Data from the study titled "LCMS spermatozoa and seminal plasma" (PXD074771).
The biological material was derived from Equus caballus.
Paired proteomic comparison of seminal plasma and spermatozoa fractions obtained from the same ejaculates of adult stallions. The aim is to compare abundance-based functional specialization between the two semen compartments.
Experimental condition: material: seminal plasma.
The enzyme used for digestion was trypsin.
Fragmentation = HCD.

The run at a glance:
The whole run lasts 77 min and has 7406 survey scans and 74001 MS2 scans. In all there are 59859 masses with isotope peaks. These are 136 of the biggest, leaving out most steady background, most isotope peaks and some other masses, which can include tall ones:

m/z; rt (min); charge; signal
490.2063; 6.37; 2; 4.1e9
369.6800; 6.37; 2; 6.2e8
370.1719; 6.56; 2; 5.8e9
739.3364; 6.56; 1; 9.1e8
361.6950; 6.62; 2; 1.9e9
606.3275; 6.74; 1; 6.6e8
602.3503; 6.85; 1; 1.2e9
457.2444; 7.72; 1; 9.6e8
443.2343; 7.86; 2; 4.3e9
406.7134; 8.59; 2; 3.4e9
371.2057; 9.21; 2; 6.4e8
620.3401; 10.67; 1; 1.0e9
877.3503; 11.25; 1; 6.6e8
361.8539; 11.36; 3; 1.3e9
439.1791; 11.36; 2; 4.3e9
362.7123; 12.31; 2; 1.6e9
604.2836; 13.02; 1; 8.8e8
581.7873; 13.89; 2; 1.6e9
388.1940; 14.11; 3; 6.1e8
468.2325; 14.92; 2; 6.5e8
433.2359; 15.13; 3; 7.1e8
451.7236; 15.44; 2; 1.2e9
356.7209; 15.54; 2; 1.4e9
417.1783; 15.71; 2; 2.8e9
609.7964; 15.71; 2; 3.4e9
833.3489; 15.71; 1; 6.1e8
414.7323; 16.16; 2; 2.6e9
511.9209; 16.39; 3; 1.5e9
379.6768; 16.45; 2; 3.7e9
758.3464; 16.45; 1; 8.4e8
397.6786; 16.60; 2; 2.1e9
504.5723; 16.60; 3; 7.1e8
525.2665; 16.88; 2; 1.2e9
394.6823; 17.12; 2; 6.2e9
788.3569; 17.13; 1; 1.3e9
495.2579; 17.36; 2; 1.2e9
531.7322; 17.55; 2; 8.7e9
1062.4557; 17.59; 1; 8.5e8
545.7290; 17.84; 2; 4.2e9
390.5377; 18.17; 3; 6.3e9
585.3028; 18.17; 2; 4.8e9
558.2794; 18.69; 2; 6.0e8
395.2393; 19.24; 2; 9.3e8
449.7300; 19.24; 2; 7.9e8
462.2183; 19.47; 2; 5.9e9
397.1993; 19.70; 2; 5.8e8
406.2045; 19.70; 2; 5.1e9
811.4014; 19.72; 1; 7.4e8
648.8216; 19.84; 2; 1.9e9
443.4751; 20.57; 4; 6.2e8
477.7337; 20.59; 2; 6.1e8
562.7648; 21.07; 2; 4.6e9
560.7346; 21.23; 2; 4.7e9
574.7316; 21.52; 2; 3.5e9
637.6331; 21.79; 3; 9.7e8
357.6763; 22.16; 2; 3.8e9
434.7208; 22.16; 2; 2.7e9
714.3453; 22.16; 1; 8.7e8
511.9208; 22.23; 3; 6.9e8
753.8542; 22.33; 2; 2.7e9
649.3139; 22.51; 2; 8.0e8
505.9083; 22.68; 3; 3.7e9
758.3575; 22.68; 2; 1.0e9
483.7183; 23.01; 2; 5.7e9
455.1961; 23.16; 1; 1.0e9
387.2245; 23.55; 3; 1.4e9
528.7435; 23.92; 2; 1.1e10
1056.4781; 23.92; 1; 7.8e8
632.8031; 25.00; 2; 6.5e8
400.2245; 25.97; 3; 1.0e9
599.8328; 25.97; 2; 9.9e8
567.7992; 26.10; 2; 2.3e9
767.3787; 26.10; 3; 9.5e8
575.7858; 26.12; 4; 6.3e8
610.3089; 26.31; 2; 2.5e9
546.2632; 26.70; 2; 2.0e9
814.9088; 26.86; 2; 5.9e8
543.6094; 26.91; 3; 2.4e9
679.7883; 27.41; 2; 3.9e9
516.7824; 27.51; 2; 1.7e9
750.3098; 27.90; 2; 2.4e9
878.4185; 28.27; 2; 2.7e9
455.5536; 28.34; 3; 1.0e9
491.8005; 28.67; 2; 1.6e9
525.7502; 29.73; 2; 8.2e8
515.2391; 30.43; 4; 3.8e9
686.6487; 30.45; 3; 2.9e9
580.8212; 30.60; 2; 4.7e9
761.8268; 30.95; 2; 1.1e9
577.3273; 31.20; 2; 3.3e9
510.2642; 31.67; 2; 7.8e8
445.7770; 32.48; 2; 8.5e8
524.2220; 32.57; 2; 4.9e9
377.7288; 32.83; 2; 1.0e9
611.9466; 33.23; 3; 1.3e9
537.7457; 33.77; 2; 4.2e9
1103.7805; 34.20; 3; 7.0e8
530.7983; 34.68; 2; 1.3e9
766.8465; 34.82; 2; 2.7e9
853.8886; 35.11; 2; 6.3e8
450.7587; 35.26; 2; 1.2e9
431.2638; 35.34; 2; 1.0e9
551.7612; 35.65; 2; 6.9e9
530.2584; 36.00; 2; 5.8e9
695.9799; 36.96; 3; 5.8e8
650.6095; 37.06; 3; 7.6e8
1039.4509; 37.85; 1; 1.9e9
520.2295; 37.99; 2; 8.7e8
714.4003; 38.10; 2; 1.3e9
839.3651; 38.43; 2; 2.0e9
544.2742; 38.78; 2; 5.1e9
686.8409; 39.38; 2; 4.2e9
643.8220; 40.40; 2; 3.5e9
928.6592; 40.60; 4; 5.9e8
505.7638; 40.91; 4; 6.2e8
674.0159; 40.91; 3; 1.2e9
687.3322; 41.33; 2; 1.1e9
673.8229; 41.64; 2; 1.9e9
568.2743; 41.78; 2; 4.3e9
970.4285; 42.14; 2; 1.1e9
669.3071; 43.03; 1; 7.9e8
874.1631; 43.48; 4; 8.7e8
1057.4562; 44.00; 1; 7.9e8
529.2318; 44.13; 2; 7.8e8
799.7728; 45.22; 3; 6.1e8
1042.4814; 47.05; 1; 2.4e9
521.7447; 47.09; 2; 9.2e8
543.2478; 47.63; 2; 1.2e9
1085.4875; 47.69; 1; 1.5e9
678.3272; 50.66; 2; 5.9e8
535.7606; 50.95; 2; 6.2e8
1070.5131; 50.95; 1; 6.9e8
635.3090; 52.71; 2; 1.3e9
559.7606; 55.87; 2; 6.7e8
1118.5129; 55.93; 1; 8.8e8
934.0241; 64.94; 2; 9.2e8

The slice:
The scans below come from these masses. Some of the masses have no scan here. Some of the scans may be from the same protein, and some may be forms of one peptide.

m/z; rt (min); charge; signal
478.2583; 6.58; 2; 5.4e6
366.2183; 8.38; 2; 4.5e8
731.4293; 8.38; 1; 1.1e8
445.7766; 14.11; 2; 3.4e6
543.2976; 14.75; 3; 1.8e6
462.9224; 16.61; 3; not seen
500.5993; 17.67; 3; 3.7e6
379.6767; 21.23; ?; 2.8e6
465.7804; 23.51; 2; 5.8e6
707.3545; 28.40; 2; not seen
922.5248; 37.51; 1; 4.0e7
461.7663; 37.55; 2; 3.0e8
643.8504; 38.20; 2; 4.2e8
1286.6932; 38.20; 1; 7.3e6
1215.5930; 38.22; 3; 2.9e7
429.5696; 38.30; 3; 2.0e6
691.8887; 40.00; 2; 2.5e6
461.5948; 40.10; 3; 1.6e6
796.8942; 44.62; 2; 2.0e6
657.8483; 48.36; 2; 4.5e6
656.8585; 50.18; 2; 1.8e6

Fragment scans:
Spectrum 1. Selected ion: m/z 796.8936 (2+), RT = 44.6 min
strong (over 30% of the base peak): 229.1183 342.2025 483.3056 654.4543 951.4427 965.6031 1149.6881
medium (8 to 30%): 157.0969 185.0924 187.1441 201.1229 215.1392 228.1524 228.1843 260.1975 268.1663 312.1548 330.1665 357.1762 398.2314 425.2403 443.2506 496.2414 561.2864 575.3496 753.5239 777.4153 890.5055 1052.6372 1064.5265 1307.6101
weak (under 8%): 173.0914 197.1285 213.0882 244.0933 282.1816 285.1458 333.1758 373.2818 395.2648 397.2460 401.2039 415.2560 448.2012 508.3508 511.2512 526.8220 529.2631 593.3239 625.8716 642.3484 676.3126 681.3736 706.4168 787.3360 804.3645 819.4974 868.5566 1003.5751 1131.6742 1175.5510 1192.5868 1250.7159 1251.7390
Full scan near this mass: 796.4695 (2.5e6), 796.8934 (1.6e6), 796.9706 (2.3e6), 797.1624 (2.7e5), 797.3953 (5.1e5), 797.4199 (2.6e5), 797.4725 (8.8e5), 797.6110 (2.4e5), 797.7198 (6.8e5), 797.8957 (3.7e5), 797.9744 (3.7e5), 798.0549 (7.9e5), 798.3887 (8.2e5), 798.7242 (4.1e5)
Matched peaks:
- y3 +ADK, 333.1758
- y4 +D, 448.2012
- y5 +L, 561.2864
- y6 +D, 676.3126
- y7 +Q, 804.3645
- y8 +F, 951.4427
- y9 +I, 1064.5265
- y10 +Q, 1192.5868
- y11 +D, 1307.6101
- b2 +AT, 173.0914
- b4 +ID, 401.2039
- b5 +Q, 529.2631
- b6 +I, 642.3484
- y7-NH3, 787.3360
- y10-NH3, 1175.5510
- b3-H2O, 268.1663
- b5-H2O, 511.2512
- int(TID-H2O), 312.1548
- int(TID), 330.1665
- int(IDQ), 357.1762
Peptide matches:
* ATIDQIFQDLDADK	almost certain, 99%
Another precursor seems to contribute: LDLTPSPDVPLAILK/2 at m/z 796.47, with b2 229.1183, y2 260.1975, b3 342.2025, y3 373.2818, b4 443.2506, y6 654.4543, y7 753.5239, y9 965.6031, y10 1052.6372, y11 1149.6881

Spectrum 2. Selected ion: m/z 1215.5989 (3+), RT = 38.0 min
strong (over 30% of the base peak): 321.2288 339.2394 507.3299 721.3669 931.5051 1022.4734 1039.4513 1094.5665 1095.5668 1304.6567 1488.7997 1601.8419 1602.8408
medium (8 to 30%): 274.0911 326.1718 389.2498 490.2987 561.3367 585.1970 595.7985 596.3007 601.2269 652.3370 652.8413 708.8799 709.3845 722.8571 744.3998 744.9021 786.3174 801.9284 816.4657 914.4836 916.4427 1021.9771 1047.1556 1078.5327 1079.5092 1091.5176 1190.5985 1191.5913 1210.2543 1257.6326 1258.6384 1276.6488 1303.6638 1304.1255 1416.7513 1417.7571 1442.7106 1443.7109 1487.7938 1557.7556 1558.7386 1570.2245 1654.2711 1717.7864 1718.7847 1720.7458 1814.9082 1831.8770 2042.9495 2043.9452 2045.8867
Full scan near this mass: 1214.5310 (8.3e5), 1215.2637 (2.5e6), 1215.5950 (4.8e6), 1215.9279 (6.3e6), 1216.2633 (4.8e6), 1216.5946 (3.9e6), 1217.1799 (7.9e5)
Matched peaks: none
Peptide matches: no peptide assigned

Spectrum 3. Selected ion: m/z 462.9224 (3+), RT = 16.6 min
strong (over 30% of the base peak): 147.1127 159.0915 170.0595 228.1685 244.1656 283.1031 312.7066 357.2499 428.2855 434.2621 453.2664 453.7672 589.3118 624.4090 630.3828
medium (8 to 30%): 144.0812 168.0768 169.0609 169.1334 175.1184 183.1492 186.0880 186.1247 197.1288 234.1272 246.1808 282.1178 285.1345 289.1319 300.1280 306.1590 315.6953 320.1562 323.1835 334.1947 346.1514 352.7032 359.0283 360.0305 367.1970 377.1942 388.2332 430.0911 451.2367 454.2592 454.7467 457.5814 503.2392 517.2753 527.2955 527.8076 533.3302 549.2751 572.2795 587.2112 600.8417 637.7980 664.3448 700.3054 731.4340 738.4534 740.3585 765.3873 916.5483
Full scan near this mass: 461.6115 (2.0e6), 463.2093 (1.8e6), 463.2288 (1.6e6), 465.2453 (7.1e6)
Matched peaks:
- y1 +K, 147.1127
- y2 +V, 246.1808
- y4 +ST, 434.2621
- y5 +V, 533.3302
- y6 +P, 630.3828
- y6++, 315.6953
- y7 +T, 731.4340
- y8 +K(cam), 916.5483
- y10++ +FH, 600.8417
- b4-NH3++, 320.1562
- b5-NH3, 740.3585
- a2, 306.1590
- immonium W, 159.0915
Peptide matches:
* WFHK(cam)TPVSTVK	highly likely, 90%

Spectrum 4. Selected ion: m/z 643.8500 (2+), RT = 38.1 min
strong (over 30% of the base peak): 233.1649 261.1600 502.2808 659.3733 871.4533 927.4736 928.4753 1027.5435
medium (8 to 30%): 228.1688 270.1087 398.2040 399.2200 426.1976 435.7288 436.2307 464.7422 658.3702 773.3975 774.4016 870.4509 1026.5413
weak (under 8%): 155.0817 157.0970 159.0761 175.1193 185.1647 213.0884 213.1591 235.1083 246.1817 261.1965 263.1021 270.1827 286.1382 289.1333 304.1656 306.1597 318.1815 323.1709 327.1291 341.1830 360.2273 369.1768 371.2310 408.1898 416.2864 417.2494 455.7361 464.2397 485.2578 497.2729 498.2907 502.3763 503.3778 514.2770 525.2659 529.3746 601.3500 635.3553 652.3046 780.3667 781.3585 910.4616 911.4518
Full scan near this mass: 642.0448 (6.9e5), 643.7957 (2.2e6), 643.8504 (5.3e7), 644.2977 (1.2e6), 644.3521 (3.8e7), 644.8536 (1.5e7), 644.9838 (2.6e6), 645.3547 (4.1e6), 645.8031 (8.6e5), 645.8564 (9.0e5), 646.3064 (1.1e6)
Matched peaks:
- y1 +R, 175.1193
- y2 +M, 306.1597
- y4 +PV, 502.2808
- y5 +V, 601.3500
- y6 +G, 658.3702
- y7 +D, 773.3975
- y8 +P, 870.4509
- y8++, 435.7288
- y9 +G, 927.4736
- y9++, 464.2397
- y10 +V, 1026.5413
- b2 +FL, 261.1600
- b3 +V, 360.2273
- b4 +G, 417.2494
- y2-NH3, 289.1333
- y4-NH3, 485.2578
- a2, 233.1649
- int(GP), 155.0817
- int(VG), 157.0970
- int(LV-CO), 185.1647
- int(PD), 213.0884
- int(LV), 213.1591
- int(GPD), 270.1087
- int(LVG), 270.1827
- int(GPDG), 327.1291
- int(VGPD), 369.1768
Peptide matches:
* FLVGPDGVPVMR	almost certain, 99%

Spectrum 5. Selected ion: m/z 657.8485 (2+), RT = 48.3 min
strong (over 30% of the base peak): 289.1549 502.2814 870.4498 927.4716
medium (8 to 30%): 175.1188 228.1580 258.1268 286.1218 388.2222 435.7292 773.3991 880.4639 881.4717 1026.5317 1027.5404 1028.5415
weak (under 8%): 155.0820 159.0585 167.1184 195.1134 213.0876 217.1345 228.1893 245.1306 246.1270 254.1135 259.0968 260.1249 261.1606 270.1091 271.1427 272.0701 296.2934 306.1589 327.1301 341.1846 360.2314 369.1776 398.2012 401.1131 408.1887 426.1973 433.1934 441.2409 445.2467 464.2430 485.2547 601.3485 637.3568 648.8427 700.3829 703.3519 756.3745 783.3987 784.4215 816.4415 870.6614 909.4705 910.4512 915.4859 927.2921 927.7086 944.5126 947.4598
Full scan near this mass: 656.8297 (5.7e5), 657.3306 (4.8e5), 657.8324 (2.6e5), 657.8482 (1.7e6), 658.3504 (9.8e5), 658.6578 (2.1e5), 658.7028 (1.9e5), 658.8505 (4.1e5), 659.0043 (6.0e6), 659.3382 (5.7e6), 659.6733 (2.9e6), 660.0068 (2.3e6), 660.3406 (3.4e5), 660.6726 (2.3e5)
Against scan 4, this peptide measures about 28.00 Da heavier. Shared peaks include that scan's y4, y5, y7, y8, y8++, y9, y9++ and y10. Moved by the same mass: that scan's b2 to 289.1549, b3 to 388.2222, b4 to 445.2467.
Matched peaks:
- y1 +R, 175.1188
- y2 +M, 306.1589
- y4 +PV, 502.2814
- y5 +V, 601.3485
- y7 +DG, 773.3991
- y8 +P, 870.4498
- y8++, 435.7292
- y9 +G, 927.4716
- y9++, 464.2430
- y10 +V, 1026.5317
- b2 +(fo)-FL, 289.1549
- b3 +V, 388.2222
- b4 +G, 445.2467
- y4-NH3, 485.2547
- y7-NH3, 756.3745
- y9-H2O, 909.4705
- b2-H2O, 271.1427
- a2, 261.1606
- a3, 360.2314
- precursor-H2O++, 648.8427
- int(GP), 155.0820
- int(PD), 213.0876
- int(GPD), 270.1091
- int(GPDG), 327.1301
- int(VGPD), 369.1776
- y10 iso1, 1027.5404
Peptide matches:
* (fo)-FLVGPDGVPVMR	more likely than not, 80%

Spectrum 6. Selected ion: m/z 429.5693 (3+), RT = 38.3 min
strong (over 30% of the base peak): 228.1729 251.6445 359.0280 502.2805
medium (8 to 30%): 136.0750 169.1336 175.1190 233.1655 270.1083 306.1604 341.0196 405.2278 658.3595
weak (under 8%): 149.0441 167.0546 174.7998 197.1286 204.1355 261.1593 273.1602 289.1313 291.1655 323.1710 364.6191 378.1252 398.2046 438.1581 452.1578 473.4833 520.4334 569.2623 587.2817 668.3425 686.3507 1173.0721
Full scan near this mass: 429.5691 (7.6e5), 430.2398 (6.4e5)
The same neutral mass as scan 4, in a different charge state and at about the same time. Shared peaks include that scan's b2, y1, y2 and y4.
Matched peaks:
- y1 +R, 175.1190
- y2 +M, 306.1604
- y3 +V, 405.2278
- y4 +P, 502.2805
- y4++, 251.6445
- b2 +FL, 261.1593
- b7, 686.3507
- y2-NH3, 289.1313
- b7-H2O, 668.3425
- a2, 233.1655
- a7, 658.3595
- int(VP-CO), 169.1336
- int(VP), 197.1286
- int(GPD), 270.1083
Peptide matches:
* FLVGPDGVPVMR	almost certain, 99%

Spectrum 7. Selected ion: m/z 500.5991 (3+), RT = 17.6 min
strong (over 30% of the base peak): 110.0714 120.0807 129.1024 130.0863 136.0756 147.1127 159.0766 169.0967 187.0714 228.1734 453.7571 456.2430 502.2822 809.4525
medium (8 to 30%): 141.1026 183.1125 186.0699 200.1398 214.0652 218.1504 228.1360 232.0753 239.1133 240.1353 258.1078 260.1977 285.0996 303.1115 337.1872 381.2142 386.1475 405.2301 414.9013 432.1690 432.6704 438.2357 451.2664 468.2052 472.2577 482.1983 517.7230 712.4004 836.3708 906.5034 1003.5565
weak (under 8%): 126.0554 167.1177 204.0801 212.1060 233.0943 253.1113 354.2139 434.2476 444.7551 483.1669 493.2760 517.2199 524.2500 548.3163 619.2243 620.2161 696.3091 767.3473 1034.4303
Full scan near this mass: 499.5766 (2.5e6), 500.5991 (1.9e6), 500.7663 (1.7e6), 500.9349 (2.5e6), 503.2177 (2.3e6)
Matched peaks:
- y1 +K, 147.1127
- y4 +PPD, 456.2430
- y7 +GAK, 712.4004
- y8 +P, 809.4525
- y8++, 405.2301
- y9 +P, 906.5034
- y9++, 453.7571
- y10 +P, 1003.5565
- y10++, 502.2822
- y13+++ +PAA, 414.9013
- b2 +DA, 187.0714
- b3 +A, 258.1078
- y1-H2O, 129.1024
- y1-NH3, 130.0863
- y4-H2O, 438.2357
- y9-H2O++, 444.7551
- y10-H2O++, 493.2760
- a2, 159.0766
- int(AAP), 240.1353
- int(PAAP), 337.1872
- int(PGAK), 354.2139
- int(PPGAK), 451.2664
- int(PPPGAK), 548.3163
Peptide matches:
* DAAPAAPPPGAKPPDK	almost certain, 99%

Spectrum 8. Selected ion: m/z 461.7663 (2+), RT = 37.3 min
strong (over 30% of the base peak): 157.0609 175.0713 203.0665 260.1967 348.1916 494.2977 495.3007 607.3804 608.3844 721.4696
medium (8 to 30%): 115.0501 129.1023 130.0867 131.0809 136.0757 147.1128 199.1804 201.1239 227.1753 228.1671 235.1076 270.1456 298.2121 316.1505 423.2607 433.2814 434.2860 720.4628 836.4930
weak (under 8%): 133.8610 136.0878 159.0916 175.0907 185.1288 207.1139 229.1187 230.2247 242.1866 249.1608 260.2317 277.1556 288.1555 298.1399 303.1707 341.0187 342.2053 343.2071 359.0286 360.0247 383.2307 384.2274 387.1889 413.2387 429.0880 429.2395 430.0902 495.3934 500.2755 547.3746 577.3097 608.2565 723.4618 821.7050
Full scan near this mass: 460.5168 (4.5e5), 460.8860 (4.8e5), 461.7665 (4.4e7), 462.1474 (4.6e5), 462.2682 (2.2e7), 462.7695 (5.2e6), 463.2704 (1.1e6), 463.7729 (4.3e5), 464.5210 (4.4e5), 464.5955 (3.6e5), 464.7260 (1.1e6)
Matched peaks:
- y1 +K, 147.1128
- y2 +L, 260.1967
- y3 +Y, 423.2607
- y4 +A, 494.2977
- y5 +L, 607.3804
- y6 +I, 720.4628
- b2 +SD, 203.0665
- b3 +I, 316.1505
- b4 +L, 429.2395
- b5 +A, 500.2755
- y1-H2O, 129.1023
- y1-NH3, 130.0867
- y2-H2O, 242.1866
- b3-H2O, 298.1399
- a2, 175.0713
- a3, 288.1555
- int(ILA), 298.2121
- int(DIL), 342.2053
- int(LAY), 348.1916
- int(DILA), 413.2387
- immonium Y, 136.0757
Peptide matches:
* SDILAYLK	almost certain, 99%

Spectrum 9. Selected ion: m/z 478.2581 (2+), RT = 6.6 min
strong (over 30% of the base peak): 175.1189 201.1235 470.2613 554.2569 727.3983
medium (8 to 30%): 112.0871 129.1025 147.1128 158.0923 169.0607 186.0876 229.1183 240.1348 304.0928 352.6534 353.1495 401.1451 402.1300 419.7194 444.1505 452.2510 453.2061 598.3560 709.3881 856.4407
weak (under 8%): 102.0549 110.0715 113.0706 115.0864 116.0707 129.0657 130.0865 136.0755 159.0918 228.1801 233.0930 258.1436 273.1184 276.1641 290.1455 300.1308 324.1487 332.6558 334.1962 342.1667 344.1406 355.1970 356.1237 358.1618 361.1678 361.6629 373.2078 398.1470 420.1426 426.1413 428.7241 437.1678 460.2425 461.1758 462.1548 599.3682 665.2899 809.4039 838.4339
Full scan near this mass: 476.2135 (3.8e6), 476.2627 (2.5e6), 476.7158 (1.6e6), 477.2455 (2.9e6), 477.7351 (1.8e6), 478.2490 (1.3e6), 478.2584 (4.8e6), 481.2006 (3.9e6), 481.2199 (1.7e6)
Matched peaks:
- y1 +K, 147.1128
- y3 +PE, 373.2078
- y4 +P, 470.2613
- y5 +K, 598.3560
- y6 +E, 727.3983
- y7 +E, 856.4407
- y7++, 428.7241
- b2 +VE, 229.1183
- b3 +E, 358.1618
- b7, 809.4039
- y1-H2O, 129.1025
- y1-NH3, 130.0865
- y2-H2O, 258.1436
- y3-H2O, 355.1970
- y4-H2O, 452.2510
- y6-H2O, 709.3881
- y7-H2O, 838.4339
- y7-H2O++, 419.7194
- a2, 201.1235
- immonium E, 102.0549
Peptide matches:
* VEEKPPEK	almost certain, 99%

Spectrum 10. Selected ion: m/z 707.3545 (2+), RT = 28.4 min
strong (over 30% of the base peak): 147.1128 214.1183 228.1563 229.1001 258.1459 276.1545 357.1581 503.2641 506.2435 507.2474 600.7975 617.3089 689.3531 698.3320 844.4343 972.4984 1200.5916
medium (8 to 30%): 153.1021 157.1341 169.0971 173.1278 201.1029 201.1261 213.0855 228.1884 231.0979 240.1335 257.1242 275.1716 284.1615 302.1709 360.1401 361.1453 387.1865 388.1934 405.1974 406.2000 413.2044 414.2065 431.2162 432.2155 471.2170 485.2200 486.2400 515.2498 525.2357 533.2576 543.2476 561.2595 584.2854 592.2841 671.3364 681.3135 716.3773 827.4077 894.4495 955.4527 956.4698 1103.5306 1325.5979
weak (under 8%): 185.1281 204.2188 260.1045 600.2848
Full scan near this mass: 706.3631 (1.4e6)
Matched peaks:
- y1 +K, 147.1128
- y2 +Q, 275.1716
- y4 +PM, 503.2641
- y5 +N, 617.3089
- y6 +V, 716.3773
- y7 +Q, 844.4343
- y8 +Q, 972.4984
- y9 +M, 1103.5306
- y10 +P, 1200.5916
- y10++, 600.7975
- b2 +VN, 214.1183
- b6, 698.3320
- y2-NH3, 258.1459
- y4-NH3, 486.2400
- y5-NH3, 600.2848
- y7-NH3, 827.4077
- y7-NH3++, 414.2065
- y10-NH3++, 592.2841
- int(PM), 229.1001
- int(QQ), 257.1242
- int(MQ), 260.1045
- int(PMQ), 357.1581
- int(PMQQ), 485.2200
- int(PMQQV), 584.2854
Peptide matches:
* VNPMQQVNPMQK	almost certain, 99%

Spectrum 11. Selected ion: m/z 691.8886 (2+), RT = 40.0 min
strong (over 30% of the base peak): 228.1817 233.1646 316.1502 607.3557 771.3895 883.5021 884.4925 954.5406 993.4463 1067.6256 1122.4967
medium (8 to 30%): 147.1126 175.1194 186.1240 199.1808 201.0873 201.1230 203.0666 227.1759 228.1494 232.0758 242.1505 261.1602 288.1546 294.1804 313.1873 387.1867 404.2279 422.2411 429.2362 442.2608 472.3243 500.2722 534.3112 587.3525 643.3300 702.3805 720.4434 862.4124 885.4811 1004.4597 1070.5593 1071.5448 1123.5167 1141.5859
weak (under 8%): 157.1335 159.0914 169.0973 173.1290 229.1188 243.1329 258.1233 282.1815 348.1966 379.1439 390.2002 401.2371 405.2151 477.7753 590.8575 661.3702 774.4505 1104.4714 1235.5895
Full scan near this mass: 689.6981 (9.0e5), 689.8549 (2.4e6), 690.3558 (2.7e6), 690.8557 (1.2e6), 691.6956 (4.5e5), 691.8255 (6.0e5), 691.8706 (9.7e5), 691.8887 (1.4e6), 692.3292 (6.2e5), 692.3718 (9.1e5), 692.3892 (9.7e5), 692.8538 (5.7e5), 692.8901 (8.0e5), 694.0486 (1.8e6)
Relative to scan 8, this peptide measures about 460.24 Da heavier. Shared peaks include that scan's b2, b3, b4, b5 and y1. Shifted by that mass: that scan's y2 to 720.4434 (y5 here), y3 to 883.5021 (y6 here), y4 to 954.5406 (y7 here), y5 to 1067.6256 (y8 here).
Matched peaks:
- y1 +K, 147.1126
- y2 +F, 294.1804
- y3 +Q, 422.2411
- y4 +K(cam), 607.3557
- y5 +L, 720.4434
- y6 +Y, 883.5021
- y6++, 442.2608
- y7 +A, 954.5406
- y7++, 477.7753
- y8 +L, 1067.6256
- y8++, 534.3112
- y9++ +I, 590.8575
- b2 +SD, 203.0666
- b3 +I, 316.1502
- b4 +L, 429.2362
- b5 +A, 500.2722
- y3-H2O, 404.2279
- y3-NH3, 405.2151
- a3, 288.1546
- a4, 401.2371
- int(IL-CO), 199.1808
- int(DI-CO), 201.1230
- int(IL), 227.1759
- int(DI), 229.1188
Peptide matches:
* SDILAYLK(cam)QFK	highly likely, 90%

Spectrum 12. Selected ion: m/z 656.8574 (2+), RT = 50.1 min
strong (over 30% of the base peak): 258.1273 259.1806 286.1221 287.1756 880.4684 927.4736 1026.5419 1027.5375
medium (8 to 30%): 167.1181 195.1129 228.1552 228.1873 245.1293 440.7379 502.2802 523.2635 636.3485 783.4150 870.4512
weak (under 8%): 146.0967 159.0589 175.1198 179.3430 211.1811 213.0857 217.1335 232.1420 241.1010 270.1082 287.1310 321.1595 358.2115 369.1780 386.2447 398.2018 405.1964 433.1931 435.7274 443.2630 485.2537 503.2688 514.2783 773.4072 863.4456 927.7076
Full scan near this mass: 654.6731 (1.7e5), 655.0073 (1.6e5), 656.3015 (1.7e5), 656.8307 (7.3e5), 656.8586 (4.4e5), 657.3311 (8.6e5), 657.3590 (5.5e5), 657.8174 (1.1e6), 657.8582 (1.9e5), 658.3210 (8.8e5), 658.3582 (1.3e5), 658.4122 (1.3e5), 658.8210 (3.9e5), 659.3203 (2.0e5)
Relative to scan 6, this peptide measures about 26.01 Da heavier. The peaks in common include scan 6's y1 and y4. Moved by the same mass: that scan's b2 to 287.1756.
Matched peaks:
- y1 +R, 175.1198
- y4 +PVM, 502.2802
- y7 +DGV, 773.4072
- y8 +P, 870.4512
- y8++, 435.7274
- y9 +G, 927.4736
- y10 +V, 1026.5419
- b2 +(+26)-FL, 287.1756
- b3 +V, 386.2447
- b4 +G, 443.2630
- y4-NH3, 485.2537
- a1, 146.0967
- a2, 259.1806
- int(GPD), 270.1082
- int(VGPD), 369.1780
Peptide matches:
* (+26)-FLVGPDGVPVMR	more likely than not, 80%

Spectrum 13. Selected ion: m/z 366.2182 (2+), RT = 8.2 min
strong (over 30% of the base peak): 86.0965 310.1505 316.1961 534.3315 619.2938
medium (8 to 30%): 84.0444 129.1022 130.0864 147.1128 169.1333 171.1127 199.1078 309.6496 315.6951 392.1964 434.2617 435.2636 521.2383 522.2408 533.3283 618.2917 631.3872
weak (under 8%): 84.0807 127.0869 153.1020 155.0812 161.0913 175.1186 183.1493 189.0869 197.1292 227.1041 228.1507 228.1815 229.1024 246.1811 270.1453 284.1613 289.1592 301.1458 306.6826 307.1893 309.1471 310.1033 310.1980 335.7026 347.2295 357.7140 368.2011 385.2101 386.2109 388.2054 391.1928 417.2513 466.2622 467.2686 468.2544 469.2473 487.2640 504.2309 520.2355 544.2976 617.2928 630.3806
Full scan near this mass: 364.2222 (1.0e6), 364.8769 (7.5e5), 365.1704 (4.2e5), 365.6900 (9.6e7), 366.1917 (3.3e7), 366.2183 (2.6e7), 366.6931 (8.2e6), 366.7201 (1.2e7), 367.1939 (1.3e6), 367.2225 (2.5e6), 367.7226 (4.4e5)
Relative to scan 3, the neutral mass is about 655.32 Da lighter. The peaks in common include that scan's y1, y2, y4, y5, y6 and y6++.
Matched peaks:
- y1 +K, 147.1128
- y2 +V, 246.1811
- y3 +T, 347.2295
- y4 +S, 434.2617
- y5 +V, 533.3283
- y6 +P, 630.3806
- y6++, 315.6951
- b2 +TP, 199.1078
- b4 +VS, 385.2101
- y1-H2O, 129.1022
- y1-NH3, 130.0864
- a2, 171.1127
- immonium K-NH3, 84.0807
Peptide matches:
* TPVSTVK	almost certain, 99%

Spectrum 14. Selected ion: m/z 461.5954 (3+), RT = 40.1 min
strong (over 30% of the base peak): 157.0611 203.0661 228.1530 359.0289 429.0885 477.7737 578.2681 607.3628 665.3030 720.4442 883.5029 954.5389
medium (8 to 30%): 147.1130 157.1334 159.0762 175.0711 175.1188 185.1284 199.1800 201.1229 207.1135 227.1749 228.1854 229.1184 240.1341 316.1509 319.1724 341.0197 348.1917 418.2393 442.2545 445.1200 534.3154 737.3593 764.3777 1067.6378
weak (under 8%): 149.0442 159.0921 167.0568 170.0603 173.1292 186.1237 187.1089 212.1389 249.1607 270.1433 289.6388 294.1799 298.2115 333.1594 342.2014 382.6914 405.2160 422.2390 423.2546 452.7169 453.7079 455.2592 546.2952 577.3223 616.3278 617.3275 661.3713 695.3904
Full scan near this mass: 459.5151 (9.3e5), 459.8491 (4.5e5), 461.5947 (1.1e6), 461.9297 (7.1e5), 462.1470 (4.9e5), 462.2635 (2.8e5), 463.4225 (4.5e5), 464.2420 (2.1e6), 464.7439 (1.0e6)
Same neutral mass as scan 11, at another charge and at about the same time. Recurring here: that scan's y3, y4, y5, y6, y6++, y7, y7++ and y8++.
Matched peaks:
- y1 +K, 147.1130
- y2 +F, 294.1799
- y3 +Q, 422.2390
- y4 +K(cam), 607.3628
- y5 +L, 720.4442
- y6 +Y, 883.5029
- y6++, 442.2545
- y7 +A, 954.5389
- y7++, 477.7737
- y8++ +L, 534.3154
- b2 +SD, 203.0661
- b3 +I, 316.1509
- y3-NH3, 405.2160
- a2, 175.0711
- int(ILA), 298.2115
- int(DIL), 342.2014
- int(LAY), 348.1917
Peptide matches:
* SDILAYLK(cam)QFK	more likely than not, 75%

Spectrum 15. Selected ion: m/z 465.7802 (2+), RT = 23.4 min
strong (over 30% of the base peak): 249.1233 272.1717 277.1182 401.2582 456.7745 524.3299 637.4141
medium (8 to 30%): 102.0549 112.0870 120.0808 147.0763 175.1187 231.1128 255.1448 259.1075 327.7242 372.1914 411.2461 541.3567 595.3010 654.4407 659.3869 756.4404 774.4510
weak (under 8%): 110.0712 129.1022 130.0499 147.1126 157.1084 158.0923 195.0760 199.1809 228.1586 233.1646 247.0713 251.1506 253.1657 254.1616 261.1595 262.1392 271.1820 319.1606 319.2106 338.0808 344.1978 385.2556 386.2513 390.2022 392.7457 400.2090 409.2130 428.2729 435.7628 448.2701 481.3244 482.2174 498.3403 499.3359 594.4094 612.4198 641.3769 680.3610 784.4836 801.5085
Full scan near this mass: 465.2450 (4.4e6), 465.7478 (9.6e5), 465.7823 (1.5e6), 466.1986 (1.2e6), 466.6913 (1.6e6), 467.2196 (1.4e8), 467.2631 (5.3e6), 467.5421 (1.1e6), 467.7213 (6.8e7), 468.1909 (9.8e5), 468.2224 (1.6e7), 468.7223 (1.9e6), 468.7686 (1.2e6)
Matched peaks:
- y1 +R, 175.1187
- y2 +P, 272.1717
- y3 +L, 385.2556
- y4 +L, 498.3403
- y5 +R, 654.4407
- y5++, 327.7242
- y6 +F, 801.5085
- y6++, 401.2582
- b2 +EF, 277.1182
- b5 +RLL, 659.3869
- b6 +P, 756.4404
- y1-H2O, 157.1084
- y1-NH3, 158.0923
- y2-H2O, 254.1616
- y2-NH3, 255.1448
- y5-NH3, 637.4141
- y5-NH3++, 319.2106
- y6-NH3, 784.4836
- y6-NH3++, 392.7457
- b2-H2O, 259.1075
- b5-H2O, 641.3769
- a1, 102.0549
- a2, 249.1233
- precursor-H2O++, 456.7745
- immonium R-NH3, 112.0870
- immonium F, 120.0808
Peptide matches:
* EFRLLPR	more likely than not, 75%

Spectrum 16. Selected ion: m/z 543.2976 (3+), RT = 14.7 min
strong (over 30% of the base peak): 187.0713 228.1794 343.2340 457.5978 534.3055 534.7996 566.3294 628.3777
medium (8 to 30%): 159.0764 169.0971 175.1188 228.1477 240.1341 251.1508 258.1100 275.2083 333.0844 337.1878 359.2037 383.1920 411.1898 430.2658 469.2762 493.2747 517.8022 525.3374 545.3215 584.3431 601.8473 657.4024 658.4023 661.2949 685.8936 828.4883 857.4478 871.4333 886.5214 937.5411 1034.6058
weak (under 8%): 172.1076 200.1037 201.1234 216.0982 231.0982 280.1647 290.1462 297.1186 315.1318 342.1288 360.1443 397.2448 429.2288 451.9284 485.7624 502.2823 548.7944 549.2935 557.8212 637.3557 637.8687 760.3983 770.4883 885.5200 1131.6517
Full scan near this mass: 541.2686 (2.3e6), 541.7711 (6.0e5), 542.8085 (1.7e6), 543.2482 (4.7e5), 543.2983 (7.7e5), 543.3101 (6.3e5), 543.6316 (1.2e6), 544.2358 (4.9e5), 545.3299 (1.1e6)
Compared with scan 7, the neutral mass is about 128.10 Da heavier. Shared peaks include scan 7's b2 and b3. Shifted by that mass, divided by the ion's charge: that scan's y1 to 275.2083 (y2 here), y4 to 584.3431 (y5 here), y8 to 937.5411 (y9 here), y8++ to 469.2762 (y9++ here), y9 to 1034.6058 (y10 here).
Matched peaks:
- y2 +KK, 275.2083
- y5 +PPD, 584.3431
- y9, 937.5411
- y9++, 469.2762
- y10 +P, 1034.6058
- y10++, 517.8022
- y11 +P, 1131.6517
- y11++, 566.3294
- y12++ +A, 601.8473
- y14++ +PA, 685.8936
- y14+++, 457.5978
- b2 +DA, 187.0713
- b3 +A, 258.1100
- y11-NH3++, 557.8212
- a2, 159.0764
- int(AAP), 240.1341
- int(PAAP), 337.1878
Peptide matches:
* DAAPAAPPPGAKPPDKK	almost certain, 99%
Another precursor seems to contribute: QADIIGKPSR/2 at m/z 542.81, with y1 175.1188, b2 200.1037, b3 315.1318, y3 359.2037, y6 657.4024, y7 770.4883, y8 885.5200

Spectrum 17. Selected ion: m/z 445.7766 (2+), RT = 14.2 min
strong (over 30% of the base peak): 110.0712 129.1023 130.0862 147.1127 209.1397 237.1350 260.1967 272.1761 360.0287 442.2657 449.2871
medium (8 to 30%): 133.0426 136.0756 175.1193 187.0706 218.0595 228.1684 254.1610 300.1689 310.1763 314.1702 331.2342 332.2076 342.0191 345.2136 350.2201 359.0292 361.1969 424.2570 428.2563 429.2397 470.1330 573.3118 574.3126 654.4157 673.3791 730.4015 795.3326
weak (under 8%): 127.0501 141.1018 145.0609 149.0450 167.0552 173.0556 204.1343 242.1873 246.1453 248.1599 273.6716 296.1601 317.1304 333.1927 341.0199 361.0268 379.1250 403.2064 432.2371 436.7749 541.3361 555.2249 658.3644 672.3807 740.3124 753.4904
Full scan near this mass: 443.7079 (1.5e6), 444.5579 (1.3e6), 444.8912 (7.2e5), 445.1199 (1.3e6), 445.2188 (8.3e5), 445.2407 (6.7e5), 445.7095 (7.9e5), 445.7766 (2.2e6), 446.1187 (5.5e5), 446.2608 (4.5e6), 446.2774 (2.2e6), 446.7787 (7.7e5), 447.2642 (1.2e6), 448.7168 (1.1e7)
Matched peaks:
- y1 +K, 147.1127
- y2 +T, 248.1599
- y3 +P, 345.2136
- y4 +P, 442.2657
- y5 +V, 541.3361
- y6 +L, 654.4157
- y7 +V, 753.4904
- b2 +HV, 237.1350
- b3 +L, 350.2201
- b4 +V, 449.2871
- b5++ +P, 273.6716
- y1-H2O, 129.1023
- y1-NH3, 130.0862
- y4-H2O, 424.2570
- b3-H2O, 332.2076
- a2, 209.1397
- precursor-H2O++, 436.7749
- int(PPT), 296.1601
- immonium H, 110.0712
Peptide matches:
* HVLVPPTK	almost certain, 99%
Another precursor seems to contribute: C(cam)GVGINNR/2 at m/z 445.22, with y1 175.1193, b2 218.0595, b3 317.1304, y3 403.2064, y5 573.3118, y6 672.3807

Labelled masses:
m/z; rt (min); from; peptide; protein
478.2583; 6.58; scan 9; VEEKPPEK; CMTM2
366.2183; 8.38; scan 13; TPVSTVK; Glutathione peroxidase (A0A3Q2KSE6)
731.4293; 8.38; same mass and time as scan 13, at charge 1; TPVSTVK; Glutathione peroxidase (A0A3Q2KSE6)
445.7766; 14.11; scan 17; HVLVPPTK; CMTM2
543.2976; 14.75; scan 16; DAAPAAPPPGAKPPDKK; CMTM2
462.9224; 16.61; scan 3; WFHK(cam)TPVSTVK; Glutathione peroxidase (A0A3Q2KSE6)
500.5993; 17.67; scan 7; DAAPAAPPPGAKPPDK; CMTM2
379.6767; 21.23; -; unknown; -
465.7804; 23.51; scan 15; EFRLLPR (uncertain); -
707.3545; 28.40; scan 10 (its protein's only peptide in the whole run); VNPMQQVNPMQK; Uncharacterized protein (A0A3Q2H3V5) (rests on one peptide)
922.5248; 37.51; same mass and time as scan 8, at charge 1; SDILAYLK; Glutathione peroxidase (A0A3Q2KSE6)
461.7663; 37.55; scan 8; SDILAYLK; Glutathione peroxidase (A0A3Q2KSE6)
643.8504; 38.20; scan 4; FLVGPDGVPVMR; Glutathione peroxidase (A0A3Q2KSE6)
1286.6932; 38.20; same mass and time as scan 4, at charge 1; FLVGPDGVPVMR; Glutathione peroxidase (A0A3Q2KSE6)
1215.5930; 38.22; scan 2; unknown; -
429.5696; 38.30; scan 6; FLVGPDGVPVMR; Glutathione peroxidase (A0A3Q2KSE6)
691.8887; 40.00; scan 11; SDILAYLK(cam)QFK; Glutathione peroxidase (A0A3Q2KSE6)
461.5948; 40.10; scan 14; SDILAYLK(cam)QFK (uncertain); Glutathione peroxidase (A0A3Q2KSE6), if the peptide is right
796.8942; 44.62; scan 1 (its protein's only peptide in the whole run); ATIDQIFQDLDADK; S100A12 (rests on one peptide)
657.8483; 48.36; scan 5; (fo)-FLVGPDGVPVMR (uncertain); Glutathione peroxidase (A0A3Q2KSE6), if the peptide is right
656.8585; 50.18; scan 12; (+26)-FLVGPDGVPVMR (uncertain); Glutathione peroxidase (A0A3Q2KSE6), if the peptide is right

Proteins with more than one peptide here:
- Scans 3, 4, 6, 8, 11 and 13: 5 peptides of Glutathione peroxidase (A0A3Q2KSE6). These scans cover residues 202-235 of its 240 residues. Scans 5, 12 and 14 may belong here too.
- Scans 7, 9, 16 and 17: 4 peptides of CKLF like MARVEL transmembrane domain containing 2 (CMTM2, F6TWG9). These scans cover residues 10-26, 30-37 and 194-201 of its 245 residues.